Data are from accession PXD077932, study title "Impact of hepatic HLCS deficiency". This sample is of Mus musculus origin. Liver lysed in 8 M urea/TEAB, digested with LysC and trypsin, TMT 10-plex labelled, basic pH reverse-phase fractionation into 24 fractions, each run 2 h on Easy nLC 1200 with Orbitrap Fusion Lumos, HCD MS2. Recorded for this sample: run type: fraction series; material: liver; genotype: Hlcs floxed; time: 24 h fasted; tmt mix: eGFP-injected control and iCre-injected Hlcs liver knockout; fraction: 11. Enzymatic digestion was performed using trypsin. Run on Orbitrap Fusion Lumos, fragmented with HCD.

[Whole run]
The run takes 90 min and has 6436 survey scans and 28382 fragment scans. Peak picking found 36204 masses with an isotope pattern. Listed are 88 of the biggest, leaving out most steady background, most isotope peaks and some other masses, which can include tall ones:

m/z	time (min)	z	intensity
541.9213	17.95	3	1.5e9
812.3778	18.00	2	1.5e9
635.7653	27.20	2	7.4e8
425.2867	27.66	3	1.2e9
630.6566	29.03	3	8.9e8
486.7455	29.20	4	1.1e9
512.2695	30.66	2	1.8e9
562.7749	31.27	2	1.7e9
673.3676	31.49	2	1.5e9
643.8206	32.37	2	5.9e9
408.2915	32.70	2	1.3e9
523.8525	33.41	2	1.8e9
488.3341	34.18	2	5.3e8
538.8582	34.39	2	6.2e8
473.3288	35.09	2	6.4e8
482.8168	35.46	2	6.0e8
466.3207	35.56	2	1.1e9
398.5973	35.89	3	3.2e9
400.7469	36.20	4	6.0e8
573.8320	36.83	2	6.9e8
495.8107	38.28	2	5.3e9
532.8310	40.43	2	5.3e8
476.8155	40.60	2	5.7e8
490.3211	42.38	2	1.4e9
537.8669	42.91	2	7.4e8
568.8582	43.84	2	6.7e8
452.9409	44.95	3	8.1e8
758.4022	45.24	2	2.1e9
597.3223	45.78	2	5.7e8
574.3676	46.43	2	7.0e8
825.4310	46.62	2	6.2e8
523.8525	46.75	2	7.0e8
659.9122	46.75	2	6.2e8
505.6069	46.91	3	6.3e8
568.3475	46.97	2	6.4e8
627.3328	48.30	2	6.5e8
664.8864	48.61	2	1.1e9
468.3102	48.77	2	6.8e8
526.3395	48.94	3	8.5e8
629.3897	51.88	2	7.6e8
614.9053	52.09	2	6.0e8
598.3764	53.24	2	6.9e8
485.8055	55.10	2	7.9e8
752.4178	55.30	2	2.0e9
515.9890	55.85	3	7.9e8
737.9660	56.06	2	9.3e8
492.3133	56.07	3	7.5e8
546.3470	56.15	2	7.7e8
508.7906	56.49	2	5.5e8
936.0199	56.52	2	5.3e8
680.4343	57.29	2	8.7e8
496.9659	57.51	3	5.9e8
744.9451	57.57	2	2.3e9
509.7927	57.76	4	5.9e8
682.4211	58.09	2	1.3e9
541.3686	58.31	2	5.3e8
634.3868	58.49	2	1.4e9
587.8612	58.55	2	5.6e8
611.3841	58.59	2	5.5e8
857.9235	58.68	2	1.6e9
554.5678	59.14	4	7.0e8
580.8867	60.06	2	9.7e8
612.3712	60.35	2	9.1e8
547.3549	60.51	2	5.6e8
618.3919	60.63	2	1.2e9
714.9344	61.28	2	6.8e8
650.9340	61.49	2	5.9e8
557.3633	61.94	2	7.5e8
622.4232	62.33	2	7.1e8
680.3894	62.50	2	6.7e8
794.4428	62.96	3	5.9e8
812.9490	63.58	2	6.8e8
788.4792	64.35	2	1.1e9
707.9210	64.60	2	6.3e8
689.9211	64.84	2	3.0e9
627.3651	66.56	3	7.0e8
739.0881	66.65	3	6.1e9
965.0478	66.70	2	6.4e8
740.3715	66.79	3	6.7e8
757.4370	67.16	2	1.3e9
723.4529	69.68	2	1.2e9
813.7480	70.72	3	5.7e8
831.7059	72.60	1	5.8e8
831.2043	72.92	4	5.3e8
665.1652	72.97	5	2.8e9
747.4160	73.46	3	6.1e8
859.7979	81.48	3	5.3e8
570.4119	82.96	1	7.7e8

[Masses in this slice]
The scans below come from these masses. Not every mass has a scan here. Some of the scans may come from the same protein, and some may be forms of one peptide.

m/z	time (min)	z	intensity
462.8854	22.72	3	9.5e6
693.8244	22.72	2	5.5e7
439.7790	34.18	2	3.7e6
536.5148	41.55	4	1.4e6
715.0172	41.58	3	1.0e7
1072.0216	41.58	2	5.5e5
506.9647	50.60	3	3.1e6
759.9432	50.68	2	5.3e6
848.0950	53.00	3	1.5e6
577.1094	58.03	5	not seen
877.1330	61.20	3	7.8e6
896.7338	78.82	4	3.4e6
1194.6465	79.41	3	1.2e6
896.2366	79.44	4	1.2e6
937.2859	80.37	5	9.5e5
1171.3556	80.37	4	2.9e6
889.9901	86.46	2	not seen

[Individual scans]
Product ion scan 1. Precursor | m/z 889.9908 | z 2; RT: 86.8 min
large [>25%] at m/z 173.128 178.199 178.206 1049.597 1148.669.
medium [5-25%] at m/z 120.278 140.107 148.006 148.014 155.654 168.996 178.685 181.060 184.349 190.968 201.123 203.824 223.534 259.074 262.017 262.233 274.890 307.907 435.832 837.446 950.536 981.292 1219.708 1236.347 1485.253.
Top candidate: none found

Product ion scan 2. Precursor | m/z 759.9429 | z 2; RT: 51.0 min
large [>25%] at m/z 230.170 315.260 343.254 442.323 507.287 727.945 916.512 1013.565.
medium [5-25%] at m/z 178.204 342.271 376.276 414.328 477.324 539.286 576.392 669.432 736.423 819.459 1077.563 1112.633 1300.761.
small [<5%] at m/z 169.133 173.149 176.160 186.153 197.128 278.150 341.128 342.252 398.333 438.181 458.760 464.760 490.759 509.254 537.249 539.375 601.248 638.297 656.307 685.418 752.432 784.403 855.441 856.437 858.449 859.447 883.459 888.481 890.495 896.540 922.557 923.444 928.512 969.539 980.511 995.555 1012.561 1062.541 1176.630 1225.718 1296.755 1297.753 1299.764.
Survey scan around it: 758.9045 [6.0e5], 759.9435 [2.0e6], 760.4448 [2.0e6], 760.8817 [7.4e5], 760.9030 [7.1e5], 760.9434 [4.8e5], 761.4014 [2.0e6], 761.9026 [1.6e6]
Top candidate: (+229.16)-IVPPM(+15.99)C(+57.02)VTK(+229.16), probability 0.99
Peak assignments:
* 230.170 = intact tag
* 315.260 = a1
* 343.254 = b1
* 376.276 = y1
* 414.328 = a2
* 442.323 = b2
* 458.760 = y6-CH4SO++
* 477.324 = y2
* 490.759 = y6++
* 507.287 = y7-CH4SO++
* 539.286 = y7++
* 539.375 = b3
* 576.392 = y3
* 601.248 = int(PPM(+15.99)C(+57.02)V)
* 727.945 = precursor-CH4SO++
* 736.423 = y4
* 819.459 = y5-CH4SO
* 883.459 = y5
* 916.512 = y6-CH4SO
* 980.511 = y6
* 1013.565 = y7-CH4SO
* 1077.563 = y7
* 1112.633 = y8-CH4SO
* 1176.630 = y8

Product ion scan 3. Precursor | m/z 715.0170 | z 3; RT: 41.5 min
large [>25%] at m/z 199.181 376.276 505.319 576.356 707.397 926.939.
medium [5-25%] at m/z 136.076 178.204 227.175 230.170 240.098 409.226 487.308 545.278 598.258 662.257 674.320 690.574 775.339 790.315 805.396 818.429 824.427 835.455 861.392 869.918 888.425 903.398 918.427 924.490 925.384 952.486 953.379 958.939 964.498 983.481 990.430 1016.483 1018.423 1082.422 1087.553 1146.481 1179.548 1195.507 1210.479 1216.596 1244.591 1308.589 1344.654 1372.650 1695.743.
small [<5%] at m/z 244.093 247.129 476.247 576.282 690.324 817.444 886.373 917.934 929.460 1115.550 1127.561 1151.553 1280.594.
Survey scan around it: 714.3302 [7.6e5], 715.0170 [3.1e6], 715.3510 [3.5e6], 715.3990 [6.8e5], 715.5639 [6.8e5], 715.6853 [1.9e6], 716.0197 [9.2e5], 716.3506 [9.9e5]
Top candidate: ILNEM(+15.99)RDQYEQMAEK(+229.16), probability 0.99
Peak assignments:
* 136.076 = immonium Y
* 199.181 = a2
* 227.175 = b2
* 230.170 = intact tag
* 244.093 = int(NE)
* 376.276 = y1
* 409.226 = y5-H2O++
* 487.308 = y2-H2O
* 505.319 = y2
* 576.356 = y3
* 707.397 = y4
* 775.339 = b12-H2O++
* 817.444 = y5-H2O
* 818.429 = y5-NH3
* 824.427 = b7-CH4SO
* 835.455 = y5
* 888.425 = b7
* 926.939 = y13-CH4SO++
* 952.486 = b8-CH4SO
* 958.939 = y13++
* 964.498 = y6
* 1016.483 = b8
* 1115.550 = b9-CH4SO
* 1127.561 = y7
* 1151.553 = a9
* 1179.548 = b9
* 1244.591 = b10-CH4SO
* 1280.594 = a10
* 1308.589 = b10
* 1372.650 = b11-CH4SO

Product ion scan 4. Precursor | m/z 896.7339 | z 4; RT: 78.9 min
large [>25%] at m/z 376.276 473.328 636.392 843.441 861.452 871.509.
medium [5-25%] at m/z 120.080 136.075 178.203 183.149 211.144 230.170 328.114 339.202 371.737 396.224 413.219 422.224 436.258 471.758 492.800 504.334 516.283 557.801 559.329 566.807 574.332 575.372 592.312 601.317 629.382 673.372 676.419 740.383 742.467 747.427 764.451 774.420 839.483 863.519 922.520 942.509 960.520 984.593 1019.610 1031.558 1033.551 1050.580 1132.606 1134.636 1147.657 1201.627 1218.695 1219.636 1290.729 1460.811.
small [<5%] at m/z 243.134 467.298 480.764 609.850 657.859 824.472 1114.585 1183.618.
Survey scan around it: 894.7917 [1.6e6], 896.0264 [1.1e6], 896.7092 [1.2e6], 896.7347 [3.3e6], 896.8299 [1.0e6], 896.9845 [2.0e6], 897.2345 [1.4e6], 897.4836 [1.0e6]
Top candidate: (+229.16)-DTLNTSVATSIAGFFAEPIQGVN(+0.98)GVVQYPK(+229.16) via the M+1 peak, probability 0.90
Peak assignments:
* 120.080 = immonium F
* 136.075 = immonium Y
* 183.149 = int(PI-CO)
* 211.144 = int(PI)
* 230.170 = intact tag
* 339.202 = int(PIQ)
* 376.276 = y1
* 396.224 = int(PIQG)
* 473.328 = y2
* 559.329 = b3
* 636.392 = y3
* 673.372 = b4
* 747.427 = y4-NH3
* 764.451 = y4
* 774.420 = b5
* 843.441 = b6-H2O
* 861.452 = b6
* 863.519 = y5
* 942.509 = b7-H2O
* 960.520 = b7
* 1019.610 = y7
* 1031.558 = b8
* 1114.585 = b9-H2O
* 1132.606 = b9
* 1134.636 = y8
* 1201.627 = b10-H2O
* 1219.636 = b10
* 1290.729 = y10

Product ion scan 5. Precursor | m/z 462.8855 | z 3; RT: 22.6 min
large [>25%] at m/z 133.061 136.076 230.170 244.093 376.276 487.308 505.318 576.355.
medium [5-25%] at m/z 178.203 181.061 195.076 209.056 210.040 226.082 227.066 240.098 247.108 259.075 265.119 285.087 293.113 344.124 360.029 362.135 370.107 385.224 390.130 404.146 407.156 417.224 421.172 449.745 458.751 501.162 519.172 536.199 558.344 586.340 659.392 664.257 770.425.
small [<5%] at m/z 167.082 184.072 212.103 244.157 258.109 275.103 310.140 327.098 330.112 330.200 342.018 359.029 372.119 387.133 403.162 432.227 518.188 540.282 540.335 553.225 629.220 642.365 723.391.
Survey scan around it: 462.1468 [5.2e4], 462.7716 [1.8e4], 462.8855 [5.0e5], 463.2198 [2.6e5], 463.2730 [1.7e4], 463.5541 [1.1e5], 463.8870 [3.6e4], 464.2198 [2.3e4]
Against scan 3, the neutral mass is about 756.39 Da lighter. Recurring here: scan 3's y1, y2 and y3.
Top candidate: DQYEQM(+15.99)AEK(+229.16), probability 0.99
Peak assignments:
* 136.076 = immonium Y
* 226.082 = b2-H2O
* 227.066 = b2-NH3
* 230.170 = intact tag
* 240.098 = int(EQ-H2O)
* 244.093 = b2
* 244.157 = y2-H2O++
* 258.109 = int(EQ)
* 265.119 = int(YE-CO)
* 275.103 = int(YE-H2O)
* 293.113 = int(YE)
* 376.276 = y1
* 390.130 = b3-NH3
* 403.162 = int(QYE-H2O)
* 407.156 = b3
* 417.224 = y5-H2O++
* 421.172 = int(QYE)
* 487.308 = y2-H2O
* 505.318 = y2
* 518.188 = b4-H2O
* 519.172 = b4-NH3
* 536.199 = b4
* 558.344 = y3-H2O
* 576.355 = y3
* 659.392 = y4-CH4SO
* 664.257 = b5
* 723.391 = y4

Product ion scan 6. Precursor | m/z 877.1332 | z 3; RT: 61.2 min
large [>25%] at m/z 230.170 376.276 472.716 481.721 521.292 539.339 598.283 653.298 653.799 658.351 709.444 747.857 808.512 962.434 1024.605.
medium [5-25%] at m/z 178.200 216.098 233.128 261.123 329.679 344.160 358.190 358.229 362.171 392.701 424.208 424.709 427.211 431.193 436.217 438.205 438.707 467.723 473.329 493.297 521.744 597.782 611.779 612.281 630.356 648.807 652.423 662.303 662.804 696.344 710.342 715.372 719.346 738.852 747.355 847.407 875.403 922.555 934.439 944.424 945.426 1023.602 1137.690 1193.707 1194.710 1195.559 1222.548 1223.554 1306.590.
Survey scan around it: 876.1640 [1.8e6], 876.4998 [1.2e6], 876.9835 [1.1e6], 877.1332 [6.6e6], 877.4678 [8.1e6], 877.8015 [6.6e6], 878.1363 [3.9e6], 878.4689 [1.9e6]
Top candidate: (+229.16)-GAYHGC(+57.02)SPYTLGLTNVGIYK(+229.16), probability 0.99
Peak assignments:
* 216.098 = int(TN)
* 230.170 = intact tag
* 233.128 = int(PY-CO)
* 261.123 = int(PY)
* 329.679 = b4++
* 344.160 = int(PYT-H2O)
* 358.190 = b5++
* 358.229 = b2
* 362.171 = int(PYT)
* 376.276 = y1
* 438.205 = b6++
* 438.707 = b6++ isotope
* 472.716 = b7-H2O++
* 481.721 = b7++
* 493.297 = a3
* 521.292 = b3
* 539.339 = y2
* 611.779 = b9++
* 630.356 = a4
* 652.423 = y3
* 653.298 = b10-H2O++
* 653.799 = b10-H2O++ isotope
* 658.351 = b4
* 662.303 = b10++
* 709.444 = y4
* 715.372 = b5
* 747.355 = b12++
* 808.512 = y5
* 847.407 = a6
* 875.403 = b6
* 922.555 = y6
* 934.439 = a7
* 944.424 = b7-H2O
* 945.426 = b7-H2O isotope
* 962.434 = b7
* 1023.602 = y7
* 1024.605 = y7 isotope
* 1193.707 = y9
* 1194.710 = y9 isotope
* 1222.548 = b9
* 1223.554 = b9 isotope

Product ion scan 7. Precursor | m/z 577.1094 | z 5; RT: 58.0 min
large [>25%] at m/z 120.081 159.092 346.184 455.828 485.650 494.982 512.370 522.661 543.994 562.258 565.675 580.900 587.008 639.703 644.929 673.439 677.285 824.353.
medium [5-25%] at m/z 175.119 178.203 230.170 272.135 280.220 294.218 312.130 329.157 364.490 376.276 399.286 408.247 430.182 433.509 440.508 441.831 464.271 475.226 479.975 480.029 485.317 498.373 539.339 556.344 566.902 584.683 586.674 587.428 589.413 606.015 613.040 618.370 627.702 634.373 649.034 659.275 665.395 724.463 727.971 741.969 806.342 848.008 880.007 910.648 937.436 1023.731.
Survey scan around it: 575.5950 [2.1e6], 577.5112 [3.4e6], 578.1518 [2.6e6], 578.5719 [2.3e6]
Top candidate: (+229.16)-K(+229.16)PLLLHQGHM(+15.99)EWLFDSEGNR, probability 0.99
Peak assignments:
* 120.081 = immonium F
* 159.092 = immonium W
* 175.119 = y1
* 230.170 = intact tag
* 272.135 = y2-NH3
* 294.218 = b1++
* 329.157 = y3-NH3
* 346.184 = y3
* 399.286 = b3++
* 455.828 = b4++
* 475.226 = y4
* 494.982 = b9+++
* 512.370 = b5++
* 543.994 = b10+++
* 562.258 = y5
* 580.900 = b6++
* 587.008 = b11+++
* 587.428 = b1
* 644.929 = b7++
* 649.034 = b12+++
* 659.275 = y6-H2O
* 673.439 = b8++
* 677.285 = y6
* 741.969 = b9++
* 806.342 = y7-H2O
* 824.353 = y7
* 880.007 = b11++
* 910.648 = b4
* 937.436 = y8
* 1023.731 = b5

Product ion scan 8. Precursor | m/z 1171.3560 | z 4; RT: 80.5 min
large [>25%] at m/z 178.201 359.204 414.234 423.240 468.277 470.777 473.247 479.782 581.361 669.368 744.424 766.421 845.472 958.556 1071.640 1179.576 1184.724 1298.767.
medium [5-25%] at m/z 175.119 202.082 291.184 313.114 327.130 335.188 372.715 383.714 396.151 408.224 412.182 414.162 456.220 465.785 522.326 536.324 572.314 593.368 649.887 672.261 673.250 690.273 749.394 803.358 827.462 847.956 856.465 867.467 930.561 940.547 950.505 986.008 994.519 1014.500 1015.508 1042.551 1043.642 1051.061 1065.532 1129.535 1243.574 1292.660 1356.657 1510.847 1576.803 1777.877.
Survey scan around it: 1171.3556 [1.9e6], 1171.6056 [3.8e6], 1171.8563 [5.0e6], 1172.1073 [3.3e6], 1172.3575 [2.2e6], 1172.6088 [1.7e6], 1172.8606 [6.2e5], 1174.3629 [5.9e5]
Top candidate: (+229.16)-THLYTLILNPDNSFEILVDQSVVNSGNLLNDM(+15.99)TPPVNPSR, probability 0.99
Peak assignments:
* 175.119 = y1
* 202.082 = int(NS)
* 291.184 = b3++
* 327.130 = int(NPD)
* 335.188 = y6++
* 359.204 = y3
* 372.715 = b4++
* 383.714 = y7++
* 408.224 = int(PPVN)
* 414.162 = int(PDNS)
* 414.234 = b5-H2O++
* 423.240 = b5++
* 456.220 = y4-NH3
* 468.277 = b2
* 470.777 = b6-H2O++
* 473.247 = y4
* 479.782 = b6++
* 536.324 = b7++
* 572.314 = y5
* 581.361 = b3
* 649.887 = b9++
* 669.368 = y6
* 690.273 = int(PDNSFE)
* 744.424 = b4
* 749.394 = y7-NH3
* 766.421 = y7
* 827.462 = b5-H2O
* 845.472 = b5
* 847.956 = b13-NH3++
* 856.465 = b13++
* 867.467 = y8
* 930.561 = a6
* 940.547 = b6-H2O
* 950.505 = y9-CH4SO
* 958.556 = b6
* 986.008 = b15-NH3++
* 994.519 = b15++
* 1014.500 = y9
* 1015.508 = y9 isotope
* 1042.551 = b16-NH3++
* 1043.642 = a7
* 1051.061 = b16++
* 1065.532 = y10-CH4SO
* 1071.640 = b7
* 1129.535 = y10
* 1179.576 = y11-CH4SO
* 1184.724 = b8
* 1243.574 = y11
* 1292.660 = y12-CH4SO
* 1298.767 = b9
* 1356.657 = y12
* 1510.847 = b11
* 1576.803 = y15-CH4SO
* 1777.877 = y17-CH4SO

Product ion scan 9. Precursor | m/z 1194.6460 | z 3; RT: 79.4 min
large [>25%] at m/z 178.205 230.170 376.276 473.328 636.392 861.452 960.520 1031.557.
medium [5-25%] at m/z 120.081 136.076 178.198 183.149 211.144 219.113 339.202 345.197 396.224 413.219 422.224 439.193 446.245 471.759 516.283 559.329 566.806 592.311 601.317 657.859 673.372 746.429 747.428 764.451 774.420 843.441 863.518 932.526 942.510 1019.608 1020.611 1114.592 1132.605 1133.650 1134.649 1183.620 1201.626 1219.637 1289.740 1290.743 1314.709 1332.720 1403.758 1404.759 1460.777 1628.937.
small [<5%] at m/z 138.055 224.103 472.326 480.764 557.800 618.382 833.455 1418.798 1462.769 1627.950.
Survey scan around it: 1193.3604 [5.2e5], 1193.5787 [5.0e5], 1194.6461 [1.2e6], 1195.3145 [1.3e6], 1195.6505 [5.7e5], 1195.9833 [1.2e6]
Top candidate: (+229.16)-DTLNTSVATSIAGFFAEPIQGVNGVVQYPK(+229.16), probability 0.99
Peak assignments:
* 120.081 = immonium F
* 136.076 = immonium Y
* 183.149 = int(PI-CO)
* 211.144 = int(PI)
* 219.113 = int(FA)
* 230.170 = intact tag
* 339.202 = int(PIQ)
* 345.197 = b1
* 376.276 = y1
* 396.224 = int(PIQG)
* 446.245 = b2
* 473.328 = y2
* 559.329 = b3
* 618.382 = y3-H2O
* 636.392 = y3
* 673.372 = b4
* 746.429 = a5
* 747.428 = y4-NH3
* 764.451 = y4
* 774.420 = b5
* 833.455 = a6
* 843.441 = b6-H2O
* 861.452 = b6
* 863.518 = y5
* 932.526 = a7
* 942.510 = b7-H2O
* 960.520 = b7
* 1019.608 = y7
* 1020.611 = y7 isotope
* 1031.557 = b8
* 1114.592 = b9-H2O
* 1132.605 = b9
* 1133.650 = y8
* 1134.649 = y8 isotope
* 1201.626 = b10-H2O
* 1219.637 = b10
* 1289.740 = y10
* 1314.709 = b11-H2O
* 1332.720 = b11
* 1403.758 = b12
* 1404.759 = y25++
* 1460.777 = b13
* 1627.950 = y13

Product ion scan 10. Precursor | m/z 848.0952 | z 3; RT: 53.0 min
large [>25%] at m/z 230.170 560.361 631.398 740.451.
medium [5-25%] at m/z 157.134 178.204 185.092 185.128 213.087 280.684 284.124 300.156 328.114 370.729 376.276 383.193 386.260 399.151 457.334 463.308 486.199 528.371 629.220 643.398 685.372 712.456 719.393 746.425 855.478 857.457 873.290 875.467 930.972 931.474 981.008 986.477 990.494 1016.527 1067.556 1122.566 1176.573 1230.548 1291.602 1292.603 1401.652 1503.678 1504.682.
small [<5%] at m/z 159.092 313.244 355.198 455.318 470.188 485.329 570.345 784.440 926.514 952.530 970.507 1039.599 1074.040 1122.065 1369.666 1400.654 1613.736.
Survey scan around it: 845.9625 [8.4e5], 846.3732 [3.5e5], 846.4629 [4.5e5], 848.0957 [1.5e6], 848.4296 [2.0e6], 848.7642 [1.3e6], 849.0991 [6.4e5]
Top candidate: IADPDAVK(+229.16)PDDWDEDAPSK(+229.16), probability 0.99
Peak assignments:
* 157.134 = a2
* 159.092 = immonium W
* 185.092 = int(PS)
* 185.128 = b2
* 213.087 = int(DP)
* 230.170 = intact tag
* 280.684 = y3++
* 284.124 = int(ADP)
* 300.156 = b3
* 328.114 = int(DPD)
* 376.276 = y1
* 383.193 = int(PDAV)
* 399.151 = int(ADPD)
* 455.318 = int(K(+229.16)P)
* 457.334 = int(VK(+229.16))
* 463.308 = y2
* 528.371 = int(AVK(+229.16))
* 560.361 = y3
* 570.345 = int(K(+229.16)PD)
* 629.220 = int(PDDWD)
* 631.398 = y4
* 643.398 = int(DAVK(+229.16))
* 685.372 = int(K(+229.16)PDD)
* 740.451 = int(PDAVK(+229.16))
* 746.425 = y5
* 857.457 = y6-H2O
* 875.467 = y6
* 930.972 = y12++
* 931.474 = y12++ isotope
* 990.494 = y7
* 1039.599 = b8
* 1122.065 = y16++
* 1176.573 = y8
* 1291.602 = y9
* 1292.603 = y9 isotope
* 1503.678 = y11
* 1504.682 = y11 isotope

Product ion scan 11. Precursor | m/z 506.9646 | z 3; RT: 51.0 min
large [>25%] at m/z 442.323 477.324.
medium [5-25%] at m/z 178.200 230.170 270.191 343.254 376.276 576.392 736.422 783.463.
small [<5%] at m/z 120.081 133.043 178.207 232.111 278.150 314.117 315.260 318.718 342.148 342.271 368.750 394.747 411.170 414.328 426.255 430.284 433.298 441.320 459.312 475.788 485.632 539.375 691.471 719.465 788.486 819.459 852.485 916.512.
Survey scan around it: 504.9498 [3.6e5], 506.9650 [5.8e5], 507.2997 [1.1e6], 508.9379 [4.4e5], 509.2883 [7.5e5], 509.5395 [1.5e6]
Same neutral mass as scan 2, at another charge and at about the same time. Recurring here: that scan's b1, b2, b3, y1, y2, y3 and y4.
Top candidate: (+229.16)-IVPPM(+15.99)C(+57.02)VTK(+229.16), probability 0.99
Peak assignments:
* 133.043 = immonium C(cam)
* 230.170 = intact tag
* 315.260 = a1
* 342.148 = int(PPM(+15.99))
* 343.254 = b1
* 376.276 = y1
* 414.328 = a2
* 442.323 = b2
* 459.312 = y2-H2O
* 477.324 = y2
* 485.632 = precursor-CH4SO+++
* 539.375 = b3
* 576.392 = y3
* 719.465 = b5-CH4SO
* 736.422 = y4
* 783.463 = b5
* 819.459 = y5-CH4SO
* 916.512 = y6-CH4SO

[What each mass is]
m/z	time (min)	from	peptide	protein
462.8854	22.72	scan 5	DQYEQM(+15.99)AEK(+229.16)	KRT16 of Homo sapiens (or a close relative), a contaminant
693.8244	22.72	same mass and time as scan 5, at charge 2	DQYEQM(+15.99)AEK(+229.16)	KRT16 of Homo sapiens (or a close relative), a contaminant
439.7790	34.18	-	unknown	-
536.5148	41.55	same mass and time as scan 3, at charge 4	ILNEM(+15.99)RDQYEQMAEK(+229.16)	KRT16 of Homo sapiens (or a close relative), a contaminant
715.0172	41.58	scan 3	ILNEM(+15.99)RDQYEQMAEK(+229.16)	KRT16 of Homo sapiens (or a close relative), a contaminant
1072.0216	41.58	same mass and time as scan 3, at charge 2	ILNEM(+15.99)RDQYEQMAEK(+229.16)	KRT16 of Homo sapiens (or a close relative), a contaminant
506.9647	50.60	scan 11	(+229.16)-IVPPM(+15.99)C(+57.02)VTK(+229.16)	Agxt2
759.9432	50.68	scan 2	(+229.16)-IVPPM(+15.99)C(+57.02)VTK(+229.16)	Agxt2
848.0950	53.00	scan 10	IADPDAVK(+229.16)PDDWDEDAPSK(+229.16)	Canx
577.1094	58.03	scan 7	(+229.16)-K(+229.16)PLLLHQGHM(+15.99)EWLFDSEGNR	Agxt2
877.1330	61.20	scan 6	(+229.16)-GAYHGC(+57.02)SPYTLGLTNVGIYK(+229.16)	Agxt2
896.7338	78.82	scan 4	(+229.16)-DTLNTSVATSIAGFFAEPIQGVN(+0.98)GVVQYPK(+229.16) via the M+1 peak	Agxt2
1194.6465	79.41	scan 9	(+229.16)-DTLNTSVATSIAGFFAEPIQGVNGVVQYPK(+229.16)	Agxt2
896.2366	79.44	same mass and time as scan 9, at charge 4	(+229.16)-DTLNTSVATSIAGFFAEPIQGVNGVVQYPK(+229.16)	Agxt2
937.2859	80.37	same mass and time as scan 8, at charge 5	(+229.16)-THLYTLILNPDNSFEILVDQSVVNSGNLLNDM(+15.99)TPPVNPSR	Canx
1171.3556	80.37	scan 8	(+229.16)-THLYTLILNPDNSFEILVDQSVVNSGNLLNDM(+15.99)TPPVNPSR	Canx
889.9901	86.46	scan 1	unknown	-

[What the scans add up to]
- Scans 2, 4, 6, 7, 9 and 11: 4 peptides of Alanine--glyoxylate aminotransferase 2, mitochondrial (Agxt2, Q3UEG6). These scans cover residues 83-102, 194-213, 270-299 and 482-490 of its 513 residues.
- Scans 3 and 5: 2 peptides of Keratin, type I cytoskeletal 16 (KRT16, P08779, Homo sapiens), a common contaminant. These scans cover residues 285-299 of its 473 residues.
- Scans 8 and 10: 2 peptides of Calnexin (Canx, P35564). These scans cover residues 236-275 and 294-312 of its 591 residues.